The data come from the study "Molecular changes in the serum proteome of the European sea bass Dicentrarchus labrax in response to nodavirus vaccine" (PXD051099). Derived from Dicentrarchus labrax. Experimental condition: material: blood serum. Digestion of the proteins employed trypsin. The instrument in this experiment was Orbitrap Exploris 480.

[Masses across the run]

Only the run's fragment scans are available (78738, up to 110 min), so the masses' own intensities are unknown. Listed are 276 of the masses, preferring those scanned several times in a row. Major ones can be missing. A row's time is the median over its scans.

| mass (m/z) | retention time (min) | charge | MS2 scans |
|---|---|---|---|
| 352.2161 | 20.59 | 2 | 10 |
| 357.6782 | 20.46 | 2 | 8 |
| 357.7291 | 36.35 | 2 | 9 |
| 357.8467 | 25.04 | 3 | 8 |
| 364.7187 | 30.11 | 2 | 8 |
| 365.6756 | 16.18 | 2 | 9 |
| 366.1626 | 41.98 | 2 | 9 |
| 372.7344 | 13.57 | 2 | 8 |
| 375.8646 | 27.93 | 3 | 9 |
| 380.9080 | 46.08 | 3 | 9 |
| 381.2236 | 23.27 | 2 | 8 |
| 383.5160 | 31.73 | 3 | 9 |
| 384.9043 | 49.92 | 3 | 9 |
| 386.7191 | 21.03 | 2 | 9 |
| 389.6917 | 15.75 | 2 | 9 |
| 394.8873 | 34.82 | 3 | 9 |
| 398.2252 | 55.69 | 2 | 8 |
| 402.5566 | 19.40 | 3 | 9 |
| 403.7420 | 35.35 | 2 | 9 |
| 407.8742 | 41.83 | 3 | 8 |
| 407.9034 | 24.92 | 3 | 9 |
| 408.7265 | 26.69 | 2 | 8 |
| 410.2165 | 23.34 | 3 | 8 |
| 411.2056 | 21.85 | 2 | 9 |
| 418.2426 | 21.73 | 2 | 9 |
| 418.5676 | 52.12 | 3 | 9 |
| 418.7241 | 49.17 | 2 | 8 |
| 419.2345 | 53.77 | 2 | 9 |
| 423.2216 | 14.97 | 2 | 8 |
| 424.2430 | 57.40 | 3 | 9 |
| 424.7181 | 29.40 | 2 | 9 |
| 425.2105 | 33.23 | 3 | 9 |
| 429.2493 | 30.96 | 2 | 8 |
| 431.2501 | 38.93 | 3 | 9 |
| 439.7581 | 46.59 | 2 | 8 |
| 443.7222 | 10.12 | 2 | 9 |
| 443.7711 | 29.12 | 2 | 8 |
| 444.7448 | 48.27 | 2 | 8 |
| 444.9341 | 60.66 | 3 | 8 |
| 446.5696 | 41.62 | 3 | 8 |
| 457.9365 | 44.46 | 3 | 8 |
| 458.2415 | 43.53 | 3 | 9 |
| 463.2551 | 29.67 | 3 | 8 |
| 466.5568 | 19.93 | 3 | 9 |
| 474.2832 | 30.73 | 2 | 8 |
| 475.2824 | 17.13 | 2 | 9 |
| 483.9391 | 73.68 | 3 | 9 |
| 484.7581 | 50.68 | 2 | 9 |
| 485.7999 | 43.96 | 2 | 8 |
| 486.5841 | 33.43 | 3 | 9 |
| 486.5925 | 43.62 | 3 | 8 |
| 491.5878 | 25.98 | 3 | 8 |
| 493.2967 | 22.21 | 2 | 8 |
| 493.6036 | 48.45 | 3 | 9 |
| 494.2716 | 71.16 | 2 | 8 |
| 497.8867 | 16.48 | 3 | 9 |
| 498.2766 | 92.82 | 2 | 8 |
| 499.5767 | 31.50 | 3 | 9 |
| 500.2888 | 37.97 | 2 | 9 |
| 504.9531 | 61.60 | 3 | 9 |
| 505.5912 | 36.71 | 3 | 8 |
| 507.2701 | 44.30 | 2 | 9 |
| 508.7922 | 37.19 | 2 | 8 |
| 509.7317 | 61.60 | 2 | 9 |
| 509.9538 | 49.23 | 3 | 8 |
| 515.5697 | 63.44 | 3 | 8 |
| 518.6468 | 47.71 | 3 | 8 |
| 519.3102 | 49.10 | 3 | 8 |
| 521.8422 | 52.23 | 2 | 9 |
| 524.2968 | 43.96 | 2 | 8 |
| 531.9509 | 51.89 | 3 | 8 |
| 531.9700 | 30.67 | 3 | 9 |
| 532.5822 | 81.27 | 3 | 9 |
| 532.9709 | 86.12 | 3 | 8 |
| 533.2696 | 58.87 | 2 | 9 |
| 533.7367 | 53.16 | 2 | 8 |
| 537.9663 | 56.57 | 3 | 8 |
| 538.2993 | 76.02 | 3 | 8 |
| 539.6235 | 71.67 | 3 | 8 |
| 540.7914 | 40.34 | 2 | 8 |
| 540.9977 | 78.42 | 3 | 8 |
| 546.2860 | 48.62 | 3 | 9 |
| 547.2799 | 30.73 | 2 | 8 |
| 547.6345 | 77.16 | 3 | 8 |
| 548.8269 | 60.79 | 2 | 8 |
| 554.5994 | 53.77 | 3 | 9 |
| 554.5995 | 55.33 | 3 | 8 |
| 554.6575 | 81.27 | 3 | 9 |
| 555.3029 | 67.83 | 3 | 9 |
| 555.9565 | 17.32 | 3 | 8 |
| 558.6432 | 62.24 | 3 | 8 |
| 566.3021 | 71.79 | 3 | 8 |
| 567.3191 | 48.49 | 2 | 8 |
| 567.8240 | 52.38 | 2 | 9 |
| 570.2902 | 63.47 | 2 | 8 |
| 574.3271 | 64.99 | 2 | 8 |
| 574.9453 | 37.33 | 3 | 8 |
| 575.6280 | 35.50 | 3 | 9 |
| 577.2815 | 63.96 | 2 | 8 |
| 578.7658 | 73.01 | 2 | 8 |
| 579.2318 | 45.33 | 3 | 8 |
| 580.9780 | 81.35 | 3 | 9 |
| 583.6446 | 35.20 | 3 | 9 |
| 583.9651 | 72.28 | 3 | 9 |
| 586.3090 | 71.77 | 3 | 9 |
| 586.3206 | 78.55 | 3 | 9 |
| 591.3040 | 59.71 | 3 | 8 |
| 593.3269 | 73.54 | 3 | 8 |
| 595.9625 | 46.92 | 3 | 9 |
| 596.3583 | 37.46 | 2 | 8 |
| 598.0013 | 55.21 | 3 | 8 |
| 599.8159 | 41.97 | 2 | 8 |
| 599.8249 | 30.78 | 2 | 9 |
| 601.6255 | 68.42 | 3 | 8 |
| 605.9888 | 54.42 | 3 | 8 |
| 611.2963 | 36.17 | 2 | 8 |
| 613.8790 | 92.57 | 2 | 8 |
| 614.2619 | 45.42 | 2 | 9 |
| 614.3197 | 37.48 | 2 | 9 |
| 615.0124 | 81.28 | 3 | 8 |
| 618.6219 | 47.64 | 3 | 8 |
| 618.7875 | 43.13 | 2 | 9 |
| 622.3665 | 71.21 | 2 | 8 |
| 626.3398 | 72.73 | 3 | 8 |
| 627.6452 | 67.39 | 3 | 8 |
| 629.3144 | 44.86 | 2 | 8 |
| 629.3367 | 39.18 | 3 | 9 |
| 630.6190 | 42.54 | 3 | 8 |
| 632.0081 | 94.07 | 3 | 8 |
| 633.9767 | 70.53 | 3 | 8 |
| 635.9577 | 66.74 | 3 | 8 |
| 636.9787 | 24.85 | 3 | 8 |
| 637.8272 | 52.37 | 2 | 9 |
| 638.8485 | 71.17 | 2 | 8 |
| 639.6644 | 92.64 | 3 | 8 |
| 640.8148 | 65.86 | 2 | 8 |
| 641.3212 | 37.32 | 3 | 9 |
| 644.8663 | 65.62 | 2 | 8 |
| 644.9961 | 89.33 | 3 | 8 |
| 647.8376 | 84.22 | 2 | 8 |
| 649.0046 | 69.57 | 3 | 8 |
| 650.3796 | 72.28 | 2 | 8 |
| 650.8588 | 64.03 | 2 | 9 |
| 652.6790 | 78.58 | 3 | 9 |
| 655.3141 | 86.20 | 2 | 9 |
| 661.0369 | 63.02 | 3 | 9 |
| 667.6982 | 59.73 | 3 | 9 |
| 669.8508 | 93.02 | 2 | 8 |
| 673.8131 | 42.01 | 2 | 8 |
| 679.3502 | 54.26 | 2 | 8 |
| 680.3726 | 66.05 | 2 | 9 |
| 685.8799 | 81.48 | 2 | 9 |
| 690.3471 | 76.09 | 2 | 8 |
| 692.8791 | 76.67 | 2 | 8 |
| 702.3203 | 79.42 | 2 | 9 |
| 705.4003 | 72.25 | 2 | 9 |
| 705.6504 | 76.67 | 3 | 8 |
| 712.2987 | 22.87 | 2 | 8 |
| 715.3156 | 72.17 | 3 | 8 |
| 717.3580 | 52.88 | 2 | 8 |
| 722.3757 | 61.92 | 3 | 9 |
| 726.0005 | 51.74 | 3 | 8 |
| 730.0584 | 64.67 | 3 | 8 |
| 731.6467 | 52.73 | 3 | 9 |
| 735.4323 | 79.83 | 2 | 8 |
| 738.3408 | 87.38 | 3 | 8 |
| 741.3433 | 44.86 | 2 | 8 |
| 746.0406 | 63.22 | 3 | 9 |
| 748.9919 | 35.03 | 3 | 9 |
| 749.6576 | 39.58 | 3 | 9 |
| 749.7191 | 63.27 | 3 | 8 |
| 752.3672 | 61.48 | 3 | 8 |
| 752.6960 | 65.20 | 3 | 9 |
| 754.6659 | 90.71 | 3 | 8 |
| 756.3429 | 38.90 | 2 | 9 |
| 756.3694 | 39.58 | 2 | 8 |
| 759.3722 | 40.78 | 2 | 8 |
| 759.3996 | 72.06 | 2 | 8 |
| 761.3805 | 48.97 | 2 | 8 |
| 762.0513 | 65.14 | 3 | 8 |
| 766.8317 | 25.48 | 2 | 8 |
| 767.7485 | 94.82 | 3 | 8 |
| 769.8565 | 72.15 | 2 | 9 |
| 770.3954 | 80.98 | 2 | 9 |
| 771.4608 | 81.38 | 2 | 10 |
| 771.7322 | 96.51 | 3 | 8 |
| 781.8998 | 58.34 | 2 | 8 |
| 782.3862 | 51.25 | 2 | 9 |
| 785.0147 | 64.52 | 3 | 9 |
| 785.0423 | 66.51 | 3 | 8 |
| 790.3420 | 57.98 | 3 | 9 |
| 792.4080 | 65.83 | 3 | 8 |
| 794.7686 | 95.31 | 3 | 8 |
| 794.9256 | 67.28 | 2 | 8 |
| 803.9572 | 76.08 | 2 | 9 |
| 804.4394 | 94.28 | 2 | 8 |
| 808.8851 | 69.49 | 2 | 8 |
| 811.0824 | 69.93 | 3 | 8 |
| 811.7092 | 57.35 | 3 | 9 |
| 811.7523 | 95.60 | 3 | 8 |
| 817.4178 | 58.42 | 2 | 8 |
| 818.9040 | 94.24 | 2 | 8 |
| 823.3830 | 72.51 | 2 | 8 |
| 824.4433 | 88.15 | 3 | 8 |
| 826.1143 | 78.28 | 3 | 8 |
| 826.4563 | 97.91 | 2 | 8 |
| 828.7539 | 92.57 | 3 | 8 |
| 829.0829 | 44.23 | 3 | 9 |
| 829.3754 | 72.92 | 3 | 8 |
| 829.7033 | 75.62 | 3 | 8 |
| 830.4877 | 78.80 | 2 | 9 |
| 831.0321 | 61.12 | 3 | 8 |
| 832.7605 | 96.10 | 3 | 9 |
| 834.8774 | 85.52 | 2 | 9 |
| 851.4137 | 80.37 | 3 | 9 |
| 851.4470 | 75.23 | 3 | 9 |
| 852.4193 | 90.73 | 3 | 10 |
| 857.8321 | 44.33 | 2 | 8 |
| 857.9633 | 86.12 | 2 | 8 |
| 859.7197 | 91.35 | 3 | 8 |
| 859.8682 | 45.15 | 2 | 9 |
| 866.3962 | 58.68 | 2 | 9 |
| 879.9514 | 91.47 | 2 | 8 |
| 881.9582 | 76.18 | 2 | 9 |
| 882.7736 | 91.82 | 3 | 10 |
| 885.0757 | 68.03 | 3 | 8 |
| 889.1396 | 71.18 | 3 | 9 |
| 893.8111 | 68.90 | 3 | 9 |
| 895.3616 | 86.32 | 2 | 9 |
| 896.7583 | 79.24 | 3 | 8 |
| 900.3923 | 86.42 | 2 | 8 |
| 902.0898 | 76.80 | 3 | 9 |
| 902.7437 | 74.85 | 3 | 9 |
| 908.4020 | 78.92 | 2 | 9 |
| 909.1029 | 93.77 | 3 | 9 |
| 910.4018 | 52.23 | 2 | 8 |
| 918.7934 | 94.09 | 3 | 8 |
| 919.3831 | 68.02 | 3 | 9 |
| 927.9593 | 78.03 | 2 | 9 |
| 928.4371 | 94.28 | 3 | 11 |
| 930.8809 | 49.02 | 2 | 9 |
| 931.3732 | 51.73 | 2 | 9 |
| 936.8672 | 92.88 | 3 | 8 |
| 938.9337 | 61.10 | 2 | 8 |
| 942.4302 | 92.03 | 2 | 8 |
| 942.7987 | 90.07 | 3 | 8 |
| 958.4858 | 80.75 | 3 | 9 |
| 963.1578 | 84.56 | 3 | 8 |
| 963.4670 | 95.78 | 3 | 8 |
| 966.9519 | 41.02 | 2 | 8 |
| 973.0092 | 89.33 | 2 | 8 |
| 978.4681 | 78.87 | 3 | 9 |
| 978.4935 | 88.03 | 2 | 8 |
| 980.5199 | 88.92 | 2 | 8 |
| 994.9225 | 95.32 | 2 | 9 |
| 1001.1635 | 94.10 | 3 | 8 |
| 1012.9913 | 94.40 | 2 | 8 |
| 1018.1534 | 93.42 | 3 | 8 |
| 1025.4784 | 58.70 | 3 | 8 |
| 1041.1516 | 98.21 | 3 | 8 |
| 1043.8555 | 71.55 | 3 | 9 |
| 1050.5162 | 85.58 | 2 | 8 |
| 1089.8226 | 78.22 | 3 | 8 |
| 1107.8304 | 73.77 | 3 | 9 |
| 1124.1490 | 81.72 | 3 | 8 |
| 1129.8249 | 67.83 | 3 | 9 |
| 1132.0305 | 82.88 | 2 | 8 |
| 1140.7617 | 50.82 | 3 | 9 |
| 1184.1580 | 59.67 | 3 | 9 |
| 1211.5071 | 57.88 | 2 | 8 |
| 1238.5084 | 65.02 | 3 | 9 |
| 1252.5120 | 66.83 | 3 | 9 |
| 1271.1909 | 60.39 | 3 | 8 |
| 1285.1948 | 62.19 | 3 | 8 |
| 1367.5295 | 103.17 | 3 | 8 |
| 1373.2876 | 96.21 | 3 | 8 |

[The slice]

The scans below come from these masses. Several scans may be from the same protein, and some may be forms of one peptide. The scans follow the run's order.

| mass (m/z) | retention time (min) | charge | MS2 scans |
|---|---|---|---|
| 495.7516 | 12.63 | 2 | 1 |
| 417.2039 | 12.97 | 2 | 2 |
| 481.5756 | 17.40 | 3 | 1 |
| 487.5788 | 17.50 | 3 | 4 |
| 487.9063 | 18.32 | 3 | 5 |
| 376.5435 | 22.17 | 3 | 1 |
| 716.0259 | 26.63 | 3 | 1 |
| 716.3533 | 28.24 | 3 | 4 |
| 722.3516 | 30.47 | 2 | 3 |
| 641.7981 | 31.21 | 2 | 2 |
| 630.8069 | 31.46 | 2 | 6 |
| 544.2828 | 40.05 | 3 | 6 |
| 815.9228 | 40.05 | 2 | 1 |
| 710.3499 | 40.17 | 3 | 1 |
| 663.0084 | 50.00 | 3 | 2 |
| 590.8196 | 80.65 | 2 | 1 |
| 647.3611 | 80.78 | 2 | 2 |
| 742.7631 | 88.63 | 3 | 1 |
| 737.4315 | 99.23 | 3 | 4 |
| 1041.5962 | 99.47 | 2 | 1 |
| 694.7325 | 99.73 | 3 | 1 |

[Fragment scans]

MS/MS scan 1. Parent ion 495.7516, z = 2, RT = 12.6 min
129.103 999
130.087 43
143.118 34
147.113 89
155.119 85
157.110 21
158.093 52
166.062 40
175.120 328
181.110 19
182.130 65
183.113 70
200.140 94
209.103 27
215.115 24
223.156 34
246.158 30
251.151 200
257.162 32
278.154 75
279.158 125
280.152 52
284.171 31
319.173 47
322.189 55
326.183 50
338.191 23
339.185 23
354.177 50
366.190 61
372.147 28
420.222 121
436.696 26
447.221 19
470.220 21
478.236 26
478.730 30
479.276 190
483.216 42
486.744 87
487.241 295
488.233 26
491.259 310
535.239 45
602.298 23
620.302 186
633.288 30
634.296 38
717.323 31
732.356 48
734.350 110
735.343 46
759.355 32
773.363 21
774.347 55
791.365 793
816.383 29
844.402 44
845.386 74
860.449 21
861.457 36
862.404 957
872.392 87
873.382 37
Call: KAGNEATSGR 0.99
Labelled peaks: 157.110 (y1-H2O), 158.093 (y1-NH3), 175.120 (y1), 182.130 (b2-H2O), 183.113 (b2-NH3), 200.140 (b2), 215.115 (y2-NH3), 257.162 (b3), 319.173 (y3), 354.177 (b4-NH3), 420.222 (y4), 483.216 (b5-NH3), 486.744 (p-H2O++), 487.241 (p-NH3++), 491.259 (y5), 620.302 (y6), 717.323 (y7-NH3), 734.350 (y7), 773.363 (y8-H2O), 774.347 (y8-NH3), 791.365 (y8), 816.383 (b9), 844.402 (y9-H2O), 845.386 (y9-NH3), 862.404 (y9)

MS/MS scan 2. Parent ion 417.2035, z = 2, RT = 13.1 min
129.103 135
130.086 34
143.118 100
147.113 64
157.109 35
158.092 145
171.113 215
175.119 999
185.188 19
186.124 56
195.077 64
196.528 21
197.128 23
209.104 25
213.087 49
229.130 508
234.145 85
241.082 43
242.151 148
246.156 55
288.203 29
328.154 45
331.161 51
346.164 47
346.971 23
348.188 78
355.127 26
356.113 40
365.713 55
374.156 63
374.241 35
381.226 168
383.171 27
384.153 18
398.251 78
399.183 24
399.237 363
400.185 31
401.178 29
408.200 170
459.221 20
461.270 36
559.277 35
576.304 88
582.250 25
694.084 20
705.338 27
Call: QEDLNSK 0.99
Labelled peaks: 129.103 (y1-H2O), 130.086 (y1-NH3), 147.113 (y1), 234.145 (y2), 241.082 (b2-NH3), 331.161 (y3-NH3), 348.188 (y3), 355.127 (b3-H2O), 356.113 (b3-NH3), 408.200 (p-H2O++), 461.270 (y4), 559.277 (y5-NH3), 576.304 (y5), 582.250 (b5-H2O), 705.338 (y6)

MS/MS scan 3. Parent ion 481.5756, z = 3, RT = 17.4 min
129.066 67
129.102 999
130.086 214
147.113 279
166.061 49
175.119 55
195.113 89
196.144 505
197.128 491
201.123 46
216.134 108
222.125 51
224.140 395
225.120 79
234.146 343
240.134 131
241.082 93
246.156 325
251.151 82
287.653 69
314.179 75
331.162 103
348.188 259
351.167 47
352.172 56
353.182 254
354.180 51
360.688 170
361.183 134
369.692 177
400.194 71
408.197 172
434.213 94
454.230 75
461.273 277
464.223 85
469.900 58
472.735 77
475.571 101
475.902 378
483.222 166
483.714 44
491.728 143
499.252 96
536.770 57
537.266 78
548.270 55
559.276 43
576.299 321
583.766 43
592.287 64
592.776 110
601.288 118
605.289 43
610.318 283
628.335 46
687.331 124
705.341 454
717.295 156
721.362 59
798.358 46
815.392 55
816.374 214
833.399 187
Compared with scan 2, the neutral mass is about 609.31 Da heavier. The peaks in common include that scan's y1, y2, y3, y4, y5 and y6.
Call: QLE[Dehydrated]EKQEDLNSK 0.50; alternatively QLEE[Dehydrated]KQEDLNSK 0.35
Labelled peaks (first sequence): 129.102 (y1-H2O), 130.086 (y1-NH3), 147.113 (y1), 216.134 (y2-H2O), 224.140 (b2-H2O), 225.120 (b2-NH3), 234.146 (y2), 241.082 (internal E[Dehydrated]E), 331.162 (y3-NH3), 348.188 (y3), 353.182 (b3), 360.688 (b6-H2O++), 361.183 (b6-NH3++), 369.692 (b6++), 408.197 (y7-H2O++), 434.213 (b7++), 461.273 (y4), 472.735 (y8-NH3++), 475.571 (p-H2O+++), 475.902 (p-NH3+++), 491.728 (b8++), 536.770 (y9-H2O++), 548.270 (b9++), 559.276 (y5-NH3), 576.299 (y5), 592.287 (y10-H2O++), 592.776 (y10-NH3++), 601.288 (y10++), 605.289 (b10++), 610.318 (b5), 687.331 (y6-H2O), 705.341 (y6), 815.392 (y7-H2O), 816.374 (y7-NH3), 833.399 (y7)

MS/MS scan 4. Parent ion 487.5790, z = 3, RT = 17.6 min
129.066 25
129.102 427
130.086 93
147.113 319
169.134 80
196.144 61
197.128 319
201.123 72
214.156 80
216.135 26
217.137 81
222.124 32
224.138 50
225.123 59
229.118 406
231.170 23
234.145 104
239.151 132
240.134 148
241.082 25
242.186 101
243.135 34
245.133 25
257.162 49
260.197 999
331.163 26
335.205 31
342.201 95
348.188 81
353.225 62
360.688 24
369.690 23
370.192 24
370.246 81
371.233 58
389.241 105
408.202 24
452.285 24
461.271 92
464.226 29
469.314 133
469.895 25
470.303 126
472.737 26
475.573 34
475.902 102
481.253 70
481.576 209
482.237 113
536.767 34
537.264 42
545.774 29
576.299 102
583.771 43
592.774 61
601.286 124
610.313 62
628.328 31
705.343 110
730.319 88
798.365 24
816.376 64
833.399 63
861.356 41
Compared with scan 2, the neutral mass is about 627.32 Da heavier. Recurring here: scan 2's y1, y2, y3, y4, y5 and y6.
Call: QLEEKQEDLNSK 0.99
Labelled peaks: 129.102 (y1-H2O), 130.086 (y1-NH3), 147.113 (y1), 214.156 (a2), 216.135 (y2-H2O), 224.138 (b2-H2O), 225.123 (b2-NH3), 234.145 (y2), 331.163 (y3-NH3), 348.188 (y3), 369.690 (b6-H2O++), 408.202 (y7-H2O++), 461.271 (y4), 472.737 (y8-NH3++), 481.253 (y8++), 481.576 (p-H2O+++), 536.767 (y9-H2O++), 537.264 (y9-NH3++), 545.774 (y9++), 576.299 (y5), 601.286 (y10-H2O++), 610.313 (b5-H2O), 628.328 (b5), 705.343 (y6), 816.376 (y7-NH3), 833.399 (y7)

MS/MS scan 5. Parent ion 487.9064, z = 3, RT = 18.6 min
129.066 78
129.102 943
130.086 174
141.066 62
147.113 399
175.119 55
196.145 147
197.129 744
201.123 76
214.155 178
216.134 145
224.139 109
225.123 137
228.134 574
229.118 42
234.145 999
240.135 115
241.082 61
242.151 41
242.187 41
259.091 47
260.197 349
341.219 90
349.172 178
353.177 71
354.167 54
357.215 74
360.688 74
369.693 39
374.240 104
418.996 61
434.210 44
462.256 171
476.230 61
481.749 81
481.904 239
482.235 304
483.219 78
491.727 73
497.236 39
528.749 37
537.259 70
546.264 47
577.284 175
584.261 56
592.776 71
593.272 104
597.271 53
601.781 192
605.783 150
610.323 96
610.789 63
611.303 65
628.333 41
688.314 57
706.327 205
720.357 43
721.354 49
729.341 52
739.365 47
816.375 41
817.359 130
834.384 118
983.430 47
Relative to scan 4, the neutral mass is about 0.98 Da heavier. Shared peaks include that scan's b5, y1 and y2. Shifted by that mass: scan 4's y3 to 349.172, y4 to 462.256, y5 to 577.284, y6 to 706.327, y7 to 834.384.
Call: QLEEKQEDLN[Deamidated]SK 0.99
Labelled peaks: 129.102 (y1-H2O), 130.086 (y1-NH3), 147.113 (y1), 201.123 (internal DL-CO), 214.155 (a2), 216.134 (y2-H2O), 224.139 (b2-H2O), 225.123 (b2-NH3), 229.118 (internal DL), 234.145 (y2), 241.082 (internal EE-H2O), 242.151 (b2), 259.091 (internal EE), 349.172 (y3), 354.167 (b3-NH3), 369.693 (b6-H2O++), 434.210 (b7-H2O++), 462.256 (y4), 481.749 (y8++), 481.904 (p-H2O+++), 482.235 (p-NH3+++), 491.727 (b8-H2O++), 537.259 (y9-H2O++), 546.264 (y9++), 577.284 (y5), 601.781 (y10-H2O++), 605.783 (b10-H2O++), 610.323 (b5-H2O), 610.789 (y10++), 611.303 (b5-NH3), 628.333 (b5), 688.314 (y6-H2O), 706.327 (y6), 739.365 (b6-NH3), 816.375 (y7-H2O), 817.359 (y7-NH3), 834.384 (y7), 983.430 (b8-NH3)

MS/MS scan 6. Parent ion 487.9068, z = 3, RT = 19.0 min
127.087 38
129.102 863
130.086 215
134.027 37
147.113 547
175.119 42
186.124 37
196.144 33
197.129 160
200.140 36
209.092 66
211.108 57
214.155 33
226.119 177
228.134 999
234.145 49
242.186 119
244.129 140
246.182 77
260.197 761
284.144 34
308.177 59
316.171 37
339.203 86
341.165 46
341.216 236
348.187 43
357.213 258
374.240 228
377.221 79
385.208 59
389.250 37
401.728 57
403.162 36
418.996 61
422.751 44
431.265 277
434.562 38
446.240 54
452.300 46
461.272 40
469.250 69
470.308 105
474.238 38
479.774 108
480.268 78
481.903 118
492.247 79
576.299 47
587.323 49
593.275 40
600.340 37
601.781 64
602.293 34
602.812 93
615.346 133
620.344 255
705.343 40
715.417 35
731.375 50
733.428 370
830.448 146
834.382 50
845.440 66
The same precursor as scan 5 and at about the same time. A modification may sit on another residue here, which would move the fragments between the two sites. The peaks in common include scan 5's y1, y2 and y7.
Call: QLEEKQ[Deamidated]EDLNSK 0.80; alternatively Q[Deamidated]LEEKQEDLNSK 0.05
Labelled peaks (first sequence): 129.102 (y1-H2O), 130.086 (y1-NH3), 147.113 (y1), 214.155 (a2), 234.145 (y2), 348.187 (y3), 461.272 (y4), 481.903 (p-H2O+++), 576.299 (y5), 601.781 (y10-H2O++), 705.343 (y6), 834.382 (y7)

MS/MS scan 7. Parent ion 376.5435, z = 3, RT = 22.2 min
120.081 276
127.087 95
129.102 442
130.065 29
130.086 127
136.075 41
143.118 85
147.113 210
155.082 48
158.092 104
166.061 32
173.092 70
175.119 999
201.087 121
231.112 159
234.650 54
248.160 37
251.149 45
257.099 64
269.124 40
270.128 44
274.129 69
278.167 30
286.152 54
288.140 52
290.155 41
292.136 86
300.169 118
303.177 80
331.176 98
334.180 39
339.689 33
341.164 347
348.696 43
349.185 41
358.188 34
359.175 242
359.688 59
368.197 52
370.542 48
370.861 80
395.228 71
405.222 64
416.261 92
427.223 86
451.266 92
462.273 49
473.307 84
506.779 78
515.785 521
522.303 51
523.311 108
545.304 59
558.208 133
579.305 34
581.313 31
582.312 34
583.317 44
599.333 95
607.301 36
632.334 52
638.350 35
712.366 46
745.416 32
Call: PERISELQR 0.99
Labelled peaks: 158.092 (y1-NH3), 175.119 (y1), 286.152 (y2-NH3), 303.177 (y2), 370.542 (p-H2O+++), 416.261 (y3), 451.266 (y7++), 506.779 (y8-H2O++), 515.785 (y8++), 545.304 (y4), 583.317 (b5), 632.334 (y5), 712.366 (b6), 745.416 (y6)

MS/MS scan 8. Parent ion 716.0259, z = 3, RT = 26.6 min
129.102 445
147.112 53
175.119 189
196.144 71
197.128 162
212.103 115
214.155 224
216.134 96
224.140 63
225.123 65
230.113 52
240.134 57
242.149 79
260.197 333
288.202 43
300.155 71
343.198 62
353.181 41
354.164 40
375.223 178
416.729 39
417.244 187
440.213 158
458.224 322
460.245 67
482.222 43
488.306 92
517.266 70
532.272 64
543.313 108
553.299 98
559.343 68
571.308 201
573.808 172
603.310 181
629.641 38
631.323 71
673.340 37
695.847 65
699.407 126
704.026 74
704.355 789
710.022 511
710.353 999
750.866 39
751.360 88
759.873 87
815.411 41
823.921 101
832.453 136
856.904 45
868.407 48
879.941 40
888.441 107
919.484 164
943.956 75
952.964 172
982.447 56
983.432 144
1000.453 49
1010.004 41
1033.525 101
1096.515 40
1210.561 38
Relative to scan 4, the neutral mass is about 685.34 Da heavier. Moved by the same mass, divided by the ion's charge: scan 4's y1 to 832.453 (y7 here), y2 to 919.484 (y8 here), y3 to 1033.525 (y9 here), y8++ to 823.921 (y14++ here), y9++ to 888.441 (y15++ here).
Call: QLEEKQEDLNSKTADIER 0.99
Labelled peaks: 175.119 (y1), 214.155 (a2), 216.134 (internal SK), 224.140 (b2-H2O), 225.123 (b2-NH3), 242.149 (b2), 300.155 (internal ADI), 343.198 (a3), 353.181 (b3-H2O), 354.164 (b3-NH3), 416.729 (y7++), 417.244 (y3), 460.245 (y8++), 482.222 (b4-H2O), 517.266 (y9++), 532.272 (y4), 573.808 (y10++), 603.310 (y5), 631.323 (y11++), 673.340 (y17+++), 695.847 (y12++), 704.355 (y6), 710.022 (p-H2O+++), 710.353 (p-NH3+++), 750.866 (y13-H2O++), 751.360 (y13-NH3++), 759.873 (y13++), 823.921 (y14++), 832.453 (y7), 856.904 (b15-NH3++), 868.407 (b7-NH3), 888.441 (y15++), 919.484 (y8), 943.956 (y16-H2O++), 952.964 (y16++), 982.447 (b8-H2O), 983.432 (b8-NH3), 1000.453 (b8), 1033.525 (y9), 1096.515 (b9-NH3), 1210.561 (b10-NH3)

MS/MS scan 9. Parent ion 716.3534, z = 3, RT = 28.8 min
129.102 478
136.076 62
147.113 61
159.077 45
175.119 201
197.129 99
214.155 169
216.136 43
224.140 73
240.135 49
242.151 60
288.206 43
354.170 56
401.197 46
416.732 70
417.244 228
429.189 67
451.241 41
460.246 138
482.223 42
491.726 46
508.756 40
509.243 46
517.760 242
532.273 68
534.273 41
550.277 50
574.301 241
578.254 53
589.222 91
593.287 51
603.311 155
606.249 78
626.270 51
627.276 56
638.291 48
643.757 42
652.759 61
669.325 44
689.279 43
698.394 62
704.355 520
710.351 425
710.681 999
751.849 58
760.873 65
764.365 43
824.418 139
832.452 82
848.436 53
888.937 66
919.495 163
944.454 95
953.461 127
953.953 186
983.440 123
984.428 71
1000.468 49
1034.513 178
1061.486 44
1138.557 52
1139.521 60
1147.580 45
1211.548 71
Compared with scan 8, the neutral mass is about 0.98 Da heavier. Recurring here: that scan's y3, y4, y5, y6, y7, y7++, y8 and y8++. Shifted by that mass, divided by the ion's charge: that scan's y9 to 1034.513, y9++ to 517.760, y10++ to 574.301, y14++ to 824.418, y15++ to 888.937.
Call: QLEEKQEDLN[Deamidated]SKTADIER 0.99
Labelled peaks: 175.119 (y1), 214.155 (a2), 216.136 (internal SK), 224.140 (b2-H2O), 242.151 (b2), 354.170 (b3-NH3), 416.732 (y7++), 417.244 (y3), 451.241 (y8-H2O++), 460.246 (y8++), 482.223 (b4-H2O), 491.726 (b8-H2O++), 508.756 (y9-H2O++), 509.243 (y9-NH3++), 517.760 (y9++), 532.273 (y4), 574.301 (y10++), 603.311 (y5), 704.355 (y6), 710.351 (p-H2O+++), 710.681 (p-NH3+++), 751.849 (y13-NH3++), 764.365 (b13-NH3++), 824.418 (y14++), 832.452 (y7), 888.937 (y15++), 919.495 (y8), 944.454 (y16-H2O++), 953.461 (y16++), 983.440 (b8-NH3), 1000.468 (b8), 1034.513 (y9), 1147.580 (y10), 1211.548 (b10-NH3)

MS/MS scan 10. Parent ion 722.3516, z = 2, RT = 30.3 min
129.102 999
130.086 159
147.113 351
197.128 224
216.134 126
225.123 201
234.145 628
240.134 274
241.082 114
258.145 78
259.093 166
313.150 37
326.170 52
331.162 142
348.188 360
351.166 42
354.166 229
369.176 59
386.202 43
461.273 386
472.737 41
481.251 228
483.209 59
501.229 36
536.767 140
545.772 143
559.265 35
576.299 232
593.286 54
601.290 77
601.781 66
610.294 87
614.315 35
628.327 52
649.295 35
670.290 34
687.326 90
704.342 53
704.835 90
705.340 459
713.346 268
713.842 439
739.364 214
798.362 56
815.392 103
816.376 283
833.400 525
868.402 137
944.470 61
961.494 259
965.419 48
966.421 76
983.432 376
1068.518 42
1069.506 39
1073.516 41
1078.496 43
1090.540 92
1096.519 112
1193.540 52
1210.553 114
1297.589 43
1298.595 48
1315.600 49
Relative to scan 4, the neutral mass is about 17.03 Da lighter. Shared peaks include that scan's y2, y3, y4, y5, y6, y7, y8++ and y9++.
Call: [Gln->pyro-Glu]-QLEEKQEDLNSK 0.99
Labelled peaks: 129.102 (y1-H2O), 130.086 (y1-NH3), 147.113 (y1), 197.128 (a2), 216.134 (y2-H2O), 225.123 (b2), 234.145 (y2), 240.134 (internal EK-H2O), 241.082 (internal EE-H2O), 258.145 (internal EK), 259.093 (internal EE), 326.170 (a3), 331.162 (y3-NH3), 348.188 (y3), 354.166 (b3), 386.202 (internal EKQ), 461.273 (y4), 472.737 (y8-NH3++), 481.251 (y8++), 483.209 (b4), 501.229 (internal KQED), 536.767 (y9-H2O++), 545.772 (y9++), 576.299 (y5), 601.290 (y10-H2O++), 601.781 (y10-NH3++), 610.294 (y10++), 649.295 (b11++), 687.326 (y6-H2O), 705.340 (y6), 713.346 (p-H2O++), 713.842 (p-NH3++), 739.364 (b6), 815.392 (y7-H2O), 816.376 (y7-NH3), 833.400 (y7), 868.402 (b7), 944.470 (y8-NH3), 961.494 (y8), 965.419 (b8-H2O), 983.432 (b8), 1068.518 (a9), 1073.516 (y9-NH3), 1078.496 (b9-H2O), 1090.540 (y9), 1096.519 (b9), 1193.540 (b10-NH3), 1210.553 (b10), 1297.589 (b11), 1298.595 (b11 isotope)

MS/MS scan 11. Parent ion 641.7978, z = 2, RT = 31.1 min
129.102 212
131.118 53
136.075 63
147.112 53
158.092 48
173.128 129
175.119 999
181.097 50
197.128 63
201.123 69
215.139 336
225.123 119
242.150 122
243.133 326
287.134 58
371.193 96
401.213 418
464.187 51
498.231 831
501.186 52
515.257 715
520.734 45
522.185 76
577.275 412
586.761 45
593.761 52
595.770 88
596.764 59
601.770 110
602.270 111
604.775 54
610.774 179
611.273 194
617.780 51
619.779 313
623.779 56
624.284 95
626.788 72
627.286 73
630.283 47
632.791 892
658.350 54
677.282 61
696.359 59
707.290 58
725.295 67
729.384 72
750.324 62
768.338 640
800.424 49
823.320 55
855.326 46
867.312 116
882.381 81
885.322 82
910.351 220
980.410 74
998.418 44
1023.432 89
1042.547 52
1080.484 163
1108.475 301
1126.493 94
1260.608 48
Call: ELISTSDNPER and a sodium ion in place of a proton (+21.982 Da), position not fixed by the fragments 0.90
Labelled peaks: 158.092 (y1-NH3), 173.128 (internal IS-CO), 175.119 (y1), 201.123 (internal IS), 215.139 (a2), 225.123 (b2-H2O), 243.133 (b2), 287.134 (y2-NH3), 401.213 (y3), 464.187 (y8++), 498.231 (y4-NH3), 515.257 (y4), 520.734 (y9++), 577.275 (y10++), 632.791 (p-H2O++), 750.324 (b7-H2O), 768.338 (b7), 823.320 (y7-NH3), 882.381 (b8), 910.351 (y8-NH3), 1023.432 (y9-NH3), 1080.484 (a10), 1108.475 (b10)

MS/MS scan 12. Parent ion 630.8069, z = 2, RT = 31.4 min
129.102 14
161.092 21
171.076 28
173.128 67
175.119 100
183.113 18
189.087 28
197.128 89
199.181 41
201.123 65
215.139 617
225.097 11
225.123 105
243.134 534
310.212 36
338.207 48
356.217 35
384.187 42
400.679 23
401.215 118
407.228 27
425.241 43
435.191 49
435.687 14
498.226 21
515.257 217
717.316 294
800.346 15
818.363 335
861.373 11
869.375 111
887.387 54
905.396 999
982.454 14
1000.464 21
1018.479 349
Relative to scan 11, this peptide measures about 21.98 Da lighter. Recurring here: scan 11's b2, y1, y3 and y4.
Call: ELISTSDNPER 0.99
Labelled peaks: 161.092 (internal ST-CO), 171.076 (internal ST-H2O), 173.128 (internal IS-CO), 175.119 (y1), 183.113 (internal IS-H2O), 189.087 (internal ST), 201.123 (internal IS), 215.139 (a2), 225.123 (b2-H2O), 243.134 (b2), 338.207 (b3-H2O), 356.217 (b3), 384.187 (y3-NH3), 400.679 (y7-H2O++), 401.215 (y3), 425.241 (b4-H2O), 498.226 (y4-NH3), 515.257 (y4), 717.316 (y6), 800.346 (y7-H2O), 818.363 (y7), 887.387 (y8-H2O), 905.396 (y8), 1000.464 (y9-H2O), 1018.479 (y9)

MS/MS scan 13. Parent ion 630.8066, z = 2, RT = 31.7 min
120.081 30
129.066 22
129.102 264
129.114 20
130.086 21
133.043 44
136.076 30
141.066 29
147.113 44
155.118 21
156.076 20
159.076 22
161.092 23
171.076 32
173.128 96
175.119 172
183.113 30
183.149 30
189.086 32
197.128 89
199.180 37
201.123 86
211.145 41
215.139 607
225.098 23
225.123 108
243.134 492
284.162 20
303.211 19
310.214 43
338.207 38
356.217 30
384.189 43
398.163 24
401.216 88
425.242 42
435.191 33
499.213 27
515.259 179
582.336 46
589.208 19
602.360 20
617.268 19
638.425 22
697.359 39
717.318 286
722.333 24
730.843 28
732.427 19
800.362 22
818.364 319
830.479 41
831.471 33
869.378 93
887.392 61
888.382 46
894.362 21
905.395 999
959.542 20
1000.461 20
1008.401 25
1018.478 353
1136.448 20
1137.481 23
Same precursor as scan 12 and at about the same time. Recurring here: scan 12's b3, y1, y3, y4, y6, y7, y8 and y9.
Call: ELISTSDNPER 0.99
Labelled peaks: 129.114 (imm R), 161.092 (internal ST-CO), 171.076 (internal ST-H2O), 173.128 (internal IS-CO), 175.119 (y1), 183.113 (internal IS-H2O), 189.086 (internal ST), 201.123 (internal IS), 215.139 (a2), 225.123 (b2-H2O), 243.134 (b2), 338.207 (b3-H2O), 356.217 (b3), 384.189 (y3-NH3), 401.216 (y3), 425.242 (b4-H2O), 515.259 (y4), 717.318 (y6), 800.362 (y7-H2O), 818.364 (y7), 887.392 (y8-H2O), 905.395 (y8), 1000.461 (y9-H2O), 1018.478 (y9)

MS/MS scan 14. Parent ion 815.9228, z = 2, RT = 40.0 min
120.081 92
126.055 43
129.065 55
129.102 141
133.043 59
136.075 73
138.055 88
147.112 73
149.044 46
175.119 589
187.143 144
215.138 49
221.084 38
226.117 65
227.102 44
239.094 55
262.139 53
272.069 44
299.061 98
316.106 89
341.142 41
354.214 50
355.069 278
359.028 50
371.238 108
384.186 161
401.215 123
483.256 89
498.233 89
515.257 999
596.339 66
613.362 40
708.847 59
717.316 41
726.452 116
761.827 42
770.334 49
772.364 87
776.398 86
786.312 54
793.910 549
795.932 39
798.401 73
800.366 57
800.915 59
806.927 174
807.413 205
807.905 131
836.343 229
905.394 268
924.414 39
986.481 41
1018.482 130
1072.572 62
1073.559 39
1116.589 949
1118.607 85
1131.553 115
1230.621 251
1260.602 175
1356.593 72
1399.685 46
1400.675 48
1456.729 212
Compared with scan 12, the neutral mass is about 370.23 Da heavier. Recurring here: scan 12's y1, y3, y4, y6, y8 and y9. Shifted by that mass: that scan's b2 to 613.362 (b5 here), b3 to 726.452 (b6 here).
Call: TLRELISTSDNPER 0.99
Labelled peaks: 175.119 (y1), 187.143 (a2), 215.138 (b2), 227.102 (internal PE), 341.142 (internal NPE), 354.214 (b3-NH3), 371.238 (b3), 384.186 (y3-NH3), 401.215 (y3), 483.256 (b4-NH3), 498.233 (y4-NH3), 515.257 (y4), 596.339 (b5-NH3), 613.362 (b5), 708.847 (y12++), 717.316 (y6), 726.452 (b6), 800.366 (y7-H2O), 806.927 (p-H2O++), 807.413 (p-NH3++), 905.394 (y8), 1018.482 (y9), 1116.589 (b10), 1131.553 (y10), 1230.621 (b11), 1260.602 (y11), 1399.685 (y12-NH3), 1456.729 (b13)

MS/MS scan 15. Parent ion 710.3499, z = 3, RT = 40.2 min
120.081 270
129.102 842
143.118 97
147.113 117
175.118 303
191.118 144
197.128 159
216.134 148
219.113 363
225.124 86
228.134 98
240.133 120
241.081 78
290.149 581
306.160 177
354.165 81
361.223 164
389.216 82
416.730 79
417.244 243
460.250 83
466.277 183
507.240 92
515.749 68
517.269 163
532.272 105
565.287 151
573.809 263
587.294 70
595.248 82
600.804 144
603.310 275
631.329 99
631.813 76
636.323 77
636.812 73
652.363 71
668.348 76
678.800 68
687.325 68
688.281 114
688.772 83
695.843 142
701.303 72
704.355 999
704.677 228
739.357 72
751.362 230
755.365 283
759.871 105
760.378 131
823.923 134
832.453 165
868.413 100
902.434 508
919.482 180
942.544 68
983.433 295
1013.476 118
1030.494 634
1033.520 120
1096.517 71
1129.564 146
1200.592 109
Relative to scan 8, this peptide measures about 17.03 Da lighter. The peaks in common include scan 8's y8++, y9, y9++, y10++, y11++, y12++, y13++ and y14++. Moved by the same mass: scan 8's b2 to 225.124, b8 to 983.433.
Call: [Gln->pyro-Glu]-QLEEKQEDLNSKTADIER 0.99
Labelled peaks: 175.118 (y1), 197.128 (a2), 216.134 (internal SK), 225.124 (b2), 228.134 (internal LN), 306.160 (b5++), 354.165 (b3), 416.730 (y7++), 417.244 (y3), 460.250 (y8++), 517.269 (y9++), 532.272 (y4), 565.287 (y10-NH3++), 573.809 (y10++), 603.310 (y5), 631.329 (y11++), 687.325 (y6-NH3), 695.843 (y12++), 704.355 (y6), 704.677 (p-NH3+++), 739.357 (b6), 751.362 (y13-NH3++), 755.365 (b13-NH3++), 759.871 (y13++), 760.378 (y13++ isotope), 823.923 (y14++), 832.453 (y7), 868.413 (b7), 919.482 (y8), 983.433 (b8), 1033.520 (y9), 1096.517 (b9), 1129.564 (y10-NH3)

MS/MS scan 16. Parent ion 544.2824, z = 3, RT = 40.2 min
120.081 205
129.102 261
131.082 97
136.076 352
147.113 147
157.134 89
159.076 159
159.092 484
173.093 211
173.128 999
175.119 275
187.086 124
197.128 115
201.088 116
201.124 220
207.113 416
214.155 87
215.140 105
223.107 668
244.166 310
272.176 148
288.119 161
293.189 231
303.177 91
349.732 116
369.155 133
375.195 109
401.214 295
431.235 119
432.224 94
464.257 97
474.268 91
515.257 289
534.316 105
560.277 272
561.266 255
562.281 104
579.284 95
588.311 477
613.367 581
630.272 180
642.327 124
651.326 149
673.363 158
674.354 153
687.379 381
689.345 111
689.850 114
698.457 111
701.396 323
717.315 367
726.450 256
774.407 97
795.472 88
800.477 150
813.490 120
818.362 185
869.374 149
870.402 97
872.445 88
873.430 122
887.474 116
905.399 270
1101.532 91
Same neutral mass as scan 14, at another charge and at about the same time. Shared peaks include scan 14's b2, b5, b6, y1, y3, y4, y6 and y8.
Call: TLRELISTSDNPER 0.99
Labelled peaks: 175.119 (y1), 197.128 (b2-H2O), 215.140 (b2), 401.214 (y3), 515.257 (y4), 613.367 (b5), 698.457 (a6), 717.315 (y6), 726.450 (b6), 795.472 (b7-H2O), 813.490 (b7), 818.362 (y7), 905.399 (y8)

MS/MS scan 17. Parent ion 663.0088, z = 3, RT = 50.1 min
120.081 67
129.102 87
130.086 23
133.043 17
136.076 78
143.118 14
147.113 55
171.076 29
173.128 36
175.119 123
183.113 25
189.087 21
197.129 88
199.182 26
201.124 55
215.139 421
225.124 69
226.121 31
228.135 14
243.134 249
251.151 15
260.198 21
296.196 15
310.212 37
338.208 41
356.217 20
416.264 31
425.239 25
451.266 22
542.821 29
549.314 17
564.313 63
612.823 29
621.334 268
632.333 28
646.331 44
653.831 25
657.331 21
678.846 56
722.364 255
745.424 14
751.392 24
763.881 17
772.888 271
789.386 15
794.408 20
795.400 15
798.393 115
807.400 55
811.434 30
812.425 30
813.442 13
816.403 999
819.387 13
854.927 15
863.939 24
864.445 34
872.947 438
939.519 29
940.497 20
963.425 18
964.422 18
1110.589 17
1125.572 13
Relative to scan 12, the neutral mass is about 726.41 Da heavier. The peaks in common include that scan's b2, b3 and y1.
Call: ELISTSDNPERISELQR 0.99
Labelled peaks: 171.076 (internal ST-H2O), 173.128 (internal IS-CO), 175.119 (y1), 183.113 (internal IS-H2O), 189.087 (internal ST), 201.124 (internal IS), 215.139 (a2), 225.124 (b2-H2O), 243.134 (b2), 338.208 (b3-H2O), 356.217 (b3), 416.264 (y3), 425.239 (b4-H2O), 451.266 (y7++), 564.313 (y9++), 612.823 (y10-NH3++), 621.334 (y10++), 632.333 (y5), 657.331 (p-NH3+++), 678.846 (y11++), 722.364 (y12++), 745.424 (y6), 763.881 (y13-H2O++), 772.888 (y13++), 807.400 (y14-H2O++), 816.403 (y14++), 863.939 (y15-H2O++), 864.445 (y15-H2O++ isotope), 872.947 (y15++), 1110.589 (y9-NH3)

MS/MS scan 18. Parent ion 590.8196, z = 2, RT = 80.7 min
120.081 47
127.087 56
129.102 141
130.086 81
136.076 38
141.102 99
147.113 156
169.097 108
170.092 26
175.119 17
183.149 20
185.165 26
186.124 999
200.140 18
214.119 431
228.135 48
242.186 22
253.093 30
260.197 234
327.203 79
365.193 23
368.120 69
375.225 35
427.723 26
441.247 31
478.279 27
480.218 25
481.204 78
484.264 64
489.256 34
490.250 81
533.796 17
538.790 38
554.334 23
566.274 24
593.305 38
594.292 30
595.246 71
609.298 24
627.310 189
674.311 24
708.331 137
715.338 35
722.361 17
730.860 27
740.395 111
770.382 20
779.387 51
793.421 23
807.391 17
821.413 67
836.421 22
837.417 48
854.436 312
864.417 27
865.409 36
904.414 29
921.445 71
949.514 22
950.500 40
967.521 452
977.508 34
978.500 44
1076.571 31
Call: NVINLHDDLK 0.99
Labelled peaks: 129.102 (y1-H2O), 130.086 (y1-NH3), 147.113 (y1), 186.124 (a2), 200.140 (internal IN-CO), 214.119 (b2), 228.135 (internal IN), 242.186 (y2-H2O), 253.093 (internal HD), 260.197 (y2), 327.203 (b3), 365.193 (internal NLH), 368.120 (internal HDD), 375.225 (y3), 427.723 (y7++), 441.247 (b4), 478.279 (internal INLH), 480.218 (internal NLHD), 481.204 (internal LHDD), 484.264 (y8++), 490.250 (y4), 533.796 (y9++), 554.334 (b5), 609.298 (y5-H2O), 627.310 (y5), 740.395 (y6), 836.421 (y7-H2O), 837.417 (y7-NH3), 854.436 (y7), 904.414 (b8-NH3), 921.445 (b8), 949.514 (y8-H2O), 950.500 (y8-NH3), 967.521 (y8)

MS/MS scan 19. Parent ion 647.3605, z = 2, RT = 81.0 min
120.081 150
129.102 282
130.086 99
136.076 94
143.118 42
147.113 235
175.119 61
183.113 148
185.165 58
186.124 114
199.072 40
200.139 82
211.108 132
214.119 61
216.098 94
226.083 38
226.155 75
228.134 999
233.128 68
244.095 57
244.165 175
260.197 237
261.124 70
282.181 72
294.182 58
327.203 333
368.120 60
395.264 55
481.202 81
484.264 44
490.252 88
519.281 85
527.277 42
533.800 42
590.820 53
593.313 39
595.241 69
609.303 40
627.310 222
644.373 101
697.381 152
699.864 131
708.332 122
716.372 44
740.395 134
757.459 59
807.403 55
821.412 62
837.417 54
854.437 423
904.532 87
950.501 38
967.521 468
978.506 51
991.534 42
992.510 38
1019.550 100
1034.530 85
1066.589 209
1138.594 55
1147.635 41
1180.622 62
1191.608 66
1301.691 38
Against scan 18, this peptide measures about 113.08 Da heavier. Shared peaks include scan 18's y2, y4, y5, y6, y7, y8, y8++ and y9++. Shifted by that mass: that scan's b2 to 327.203 (b3 here), b8 to 1034.530 (b9 here).
Call: LNVINLHDDLK 0.99
Labelled peaks: 129.102 (y1-H2O), 130.086 (y1-NH3), 147.113 (y1), 186.124 (internal NV-CO), 200.139 (a2), 211.108 (b2-NH3), 214.119 (internal NV), 228.134 (b2), 260.197 (y2), 327.203 (b3), 368.120 (internal HDD), 481.202 (internal LHDD), 484.264 (y8++), 490.252 (y4), 533.800 (y9++), 590.820 (y10++), 609.303 (y5-H2O), 627.310 (y5), 740.395 (y6), 837.417 (y7-NH3), 854.437 (y7), 950.501 (y8-NH3), 967.521 (y8), 1034.530 (b9), 1066.589 (y9), 1180.622 (y10)

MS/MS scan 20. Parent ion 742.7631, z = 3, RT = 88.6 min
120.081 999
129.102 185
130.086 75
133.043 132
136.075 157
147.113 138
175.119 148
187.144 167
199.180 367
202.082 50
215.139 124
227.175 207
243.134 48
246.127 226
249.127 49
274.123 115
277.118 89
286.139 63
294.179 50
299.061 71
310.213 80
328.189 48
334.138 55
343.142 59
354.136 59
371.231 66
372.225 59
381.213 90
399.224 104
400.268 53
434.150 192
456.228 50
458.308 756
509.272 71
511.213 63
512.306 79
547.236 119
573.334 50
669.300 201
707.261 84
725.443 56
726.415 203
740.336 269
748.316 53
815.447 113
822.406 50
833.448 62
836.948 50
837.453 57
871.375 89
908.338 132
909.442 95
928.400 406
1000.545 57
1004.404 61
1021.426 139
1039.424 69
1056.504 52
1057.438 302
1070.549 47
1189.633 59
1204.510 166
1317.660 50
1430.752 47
Call: IILTIIELQNEIW[Oxidation]DLQKK 0.35; alternatively something else 0.65
Labelled peaks: 129.102 (y1-H2O), 130.086 (y1-NH3), 147.113 (y1), 199.180 (a2), 227.175 (b2), 815.447 (y6-H2O), 833.448 (y6), 836.948 (y13++), 837.453 (y13++ isotope), 1000.545 (y16++), 1189.633 (y9), 1317.660 (y10), 1430.752 (y11)

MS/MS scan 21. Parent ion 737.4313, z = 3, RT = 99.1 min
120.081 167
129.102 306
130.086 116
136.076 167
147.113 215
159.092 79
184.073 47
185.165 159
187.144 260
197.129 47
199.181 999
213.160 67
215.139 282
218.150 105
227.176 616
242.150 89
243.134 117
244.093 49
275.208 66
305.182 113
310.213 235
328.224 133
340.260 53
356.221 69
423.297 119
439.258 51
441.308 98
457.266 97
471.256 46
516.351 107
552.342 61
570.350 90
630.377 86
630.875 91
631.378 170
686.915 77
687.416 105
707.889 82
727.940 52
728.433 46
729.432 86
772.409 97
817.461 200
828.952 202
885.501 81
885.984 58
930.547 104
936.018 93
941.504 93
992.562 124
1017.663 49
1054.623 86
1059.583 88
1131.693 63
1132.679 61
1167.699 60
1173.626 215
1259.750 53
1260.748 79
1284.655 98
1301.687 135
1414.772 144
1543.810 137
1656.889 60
Call: IILTIIELQNEIWDLQKK 0.99
Labelled peaks: 129.102 (y1-H2O), 130.086 (y1-NH3), 147.113 (y1), 159.092 (imm W), 187.144 (internal LT-CO), 197.129 (internal LT-H2O), 199.181 (a2), 215.139 (internal LT), 227.176 (b2), 242.150 (internal LQ), 243.134 (internal IE), 244.093 (internal NE), 275.208 (y2), 310.213 (internal ILT-H2O), 328.224 (internal ILT), 340.260 (b3), 356.221 (internal IIE), 423.297 (b4-H2O), 441.308 (b4), 457.266 (y7-NH3++), 516.351 (y4), 631.378 (y5), 707.889 (y11++), 772.409 (y12++), 817.461 (y6), 828.952 (y13++), 885.501 (y14++), 930.547 (y7), 936.018 (y15++), 992.562 (y16++), 1059.583 (y8), 1173.626 (y9), 1284.655 (y10-NH3), 1301.687 (y10), 1414.772 (y11), 1543.810 (y12), 1656.889 (y13)

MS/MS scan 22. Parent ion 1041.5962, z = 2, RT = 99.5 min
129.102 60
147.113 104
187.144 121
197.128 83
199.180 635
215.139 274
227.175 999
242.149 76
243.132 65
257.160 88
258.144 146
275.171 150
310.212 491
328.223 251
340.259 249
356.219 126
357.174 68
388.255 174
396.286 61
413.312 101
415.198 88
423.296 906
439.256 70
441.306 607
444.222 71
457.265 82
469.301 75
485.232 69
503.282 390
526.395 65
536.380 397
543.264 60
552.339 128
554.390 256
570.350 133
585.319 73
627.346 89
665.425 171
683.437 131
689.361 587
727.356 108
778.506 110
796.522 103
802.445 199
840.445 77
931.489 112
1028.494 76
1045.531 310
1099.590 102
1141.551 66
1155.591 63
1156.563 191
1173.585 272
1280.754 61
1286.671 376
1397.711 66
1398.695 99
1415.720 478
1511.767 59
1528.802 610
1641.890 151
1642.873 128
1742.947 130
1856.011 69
Relative to scan 21, this peptide measures about 128.09 Da lighter. Recurring here: scan 21's b2, b3, b4 and y1. Shifted by that mass: that scan's y4 to 388.255 (y3 here), y5 to 503.282 (y4 here), y6 to 689.361 (y5 here), y7 to 802.445 (y6 here), y8 to 931.489 (y7 here).
Call: IILTIIELQNEIWDLQK 0.99
Labelled peaks: 129.102 (y1-H2O), 147.113 (y1), 187.144 (internal LT-CO), 197.128 (internal LT-H2O), 199.180 (a2), 215.139 (internal LT), 227.175 (b2), 242.149 (internal LQ), 243.132 (internal IE), 257.160 (y2-H2O), 258.144 (y2-NH3), 275.171 (y2), 310.212 (internal ILT-H2O), 328.223 (internal ILT), 340.259 (b3), 356.219 (internal IIE), 357.174 (internal NEI), 388.255 (y3), 413.312 (a4), 415.198 (internal IWD), 423.296 (b4-H2O), 441.306 (b4), 457.265 (internal TIIE), 469.301 (internal IIEL), 485.232 (internal ELQN), 503.282 (y4), 526.395 (a5), 536.380 (b5-H2O), 554.390 (b5), 689.361 (y5), 778.506 (b7-H2O), 796.522 (b7), 802.445 (y6), 931.489 (y7), 1045.531 (y8), 1156.563 (y9-NH3), 1173.585 (y9), 1280.754 (b11), 1286.671 (y10), 1397.711 (y11-H2O), 1398.695 (y11-NH3), 1415.720 (y11), 1511.767 (y12-NH3), 1528.802 (y12), 1641.890 (y13), 1856.011 (y15)

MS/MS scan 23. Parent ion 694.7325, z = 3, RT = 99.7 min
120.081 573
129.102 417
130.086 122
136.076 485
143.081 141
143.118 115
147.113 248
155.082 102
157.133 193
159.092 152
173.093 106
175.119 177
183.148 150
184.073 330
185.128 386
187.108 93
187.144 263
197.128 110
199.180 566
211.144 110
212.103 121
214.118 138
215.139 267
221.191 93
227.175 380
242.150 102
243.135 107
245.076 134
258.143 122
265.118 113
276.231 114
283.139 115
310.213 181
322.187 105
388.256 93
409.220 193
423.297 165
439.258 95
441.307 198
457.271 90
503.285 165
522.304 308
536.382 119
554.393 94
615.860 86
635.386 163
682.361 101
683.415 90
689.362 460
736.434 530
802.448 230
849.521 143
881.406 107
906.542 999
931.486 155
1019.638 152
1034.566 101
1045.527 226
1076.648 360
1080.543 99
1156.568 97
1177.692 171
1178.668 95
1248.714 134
The same neutral mass as scan 22, at another charge and at about the same time. Recurring here: that scan's b5, y1, y3, y4, y5, y6, y7 and y8.
Call: IILTIIELQNEIWDLQK 0.99
Labelled peaks: 129.102 (y1-H2O), 130.086 (y1-NH3), 147.113 (y1), 159.092 (imm W), 199.180 (a2), 227.175 (b2), 258.143 (y2-NH3), 388.256 (y3), 423.297 (b4-H2O), 441.307 (b4), 503.285 (y4), 536.382 (b5-H2O), 554.393 (b5), 689.362 (y5), 802.448 (y6), 931.486 (y7), 1019.638 (b9-H2O), 1045.527 (y8), 1156.568 (y9-NH3)

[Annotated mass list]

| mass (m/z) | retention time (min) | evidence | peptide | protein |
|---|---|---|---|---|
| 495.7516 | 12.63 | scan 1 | KAGNEATSGR | si:ch211-14a17.10 |
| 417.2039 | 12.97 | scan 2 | QEDLNSK | si:ch211-14a17.10 |
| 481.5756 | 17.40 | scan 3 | QLE[Dehydrated]EKQEDLNSK (site uncertain) | si:ch211-14a17.10 |
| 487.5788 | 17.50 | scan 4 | QLEEKQEDLNSK | si:ch211-14a17.10 |
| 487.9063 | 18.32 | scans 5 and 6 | QLEEKQEDLN[Deamidated]SK | si:ch211-14a17.10 |
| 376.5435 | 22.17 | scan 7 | PERISELQR | si:ch211-14a17.10 |
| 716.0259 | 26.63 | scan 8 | QLEEKQEDLNSKTADIER | si:ch211-14a17.10 |
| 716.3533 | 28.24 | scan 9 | QLEEKQEDLN[Deamidated]SKTADIER | si:ch211-14a17.10 |
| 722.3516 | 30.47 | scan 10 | [Gln->pyro-Glu]-QLEEKQEDLNSK | si:ch211-14a17.10 |
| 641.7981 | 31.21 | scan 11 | ELISTSDNPER with a sodium ion in place of a proton (+21.982 Da); the site is not settled | si:ch211-14a17.10 |
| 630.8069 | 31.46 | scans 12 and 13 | ELISTSDNPER | si:ch211-14a17.10 |
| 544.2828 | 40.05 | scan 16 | TLRELISTSDNPER | si:ch211-14a17.10 |
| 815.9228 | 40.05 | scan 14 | TLRELISTSDNPER | si:ch211-14a17.10 |
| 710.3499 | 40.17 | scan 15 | [Gln->pyro-Glu]-QLEEKQEDLNSKTADIER | si:ch211-14a17.10 |
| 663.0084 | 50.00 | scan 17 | ELISTSDNPERISELQR | si:ch211-14a17.10 |
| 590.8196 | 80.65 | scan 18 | NVINLHDDLK | si:ch211-14a17.10 |
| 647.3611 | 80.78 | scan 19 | LNVINLHDDLK | si:ch211-14a17.10 |
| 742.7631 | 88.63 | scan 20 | IILTIIELQNEIW[Oxidation]DLQKK (only a guess) | si:ch211-14a17.10, if the peptide is right |
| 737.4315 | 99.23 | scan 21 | IILTIIELQNEIWDLQKK | si:ch211-14a17.10 |
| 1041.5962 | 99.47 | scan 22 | IILTIIELQNEIWDLQK | si:ch211-14a17.10 |
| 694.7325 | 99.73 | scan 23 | IILTIIELQNEIWDLQK | si:ch211-14a17.10 |

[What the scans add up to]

- Scans 1, 2, 3, 4, 5, 6, 7, 8, 9, 10, 11, 12, 13, 14, 15, 16, 17, 18, 19, 21, 22 and 23: 12 peptides of B30.2/SPRY domain-containing protein (si:ch211-14a17.10, A0A8P4GA14). These scans cover residues 478-526 and 533-559 of its 1580 residues. Scan 20 may belong here too.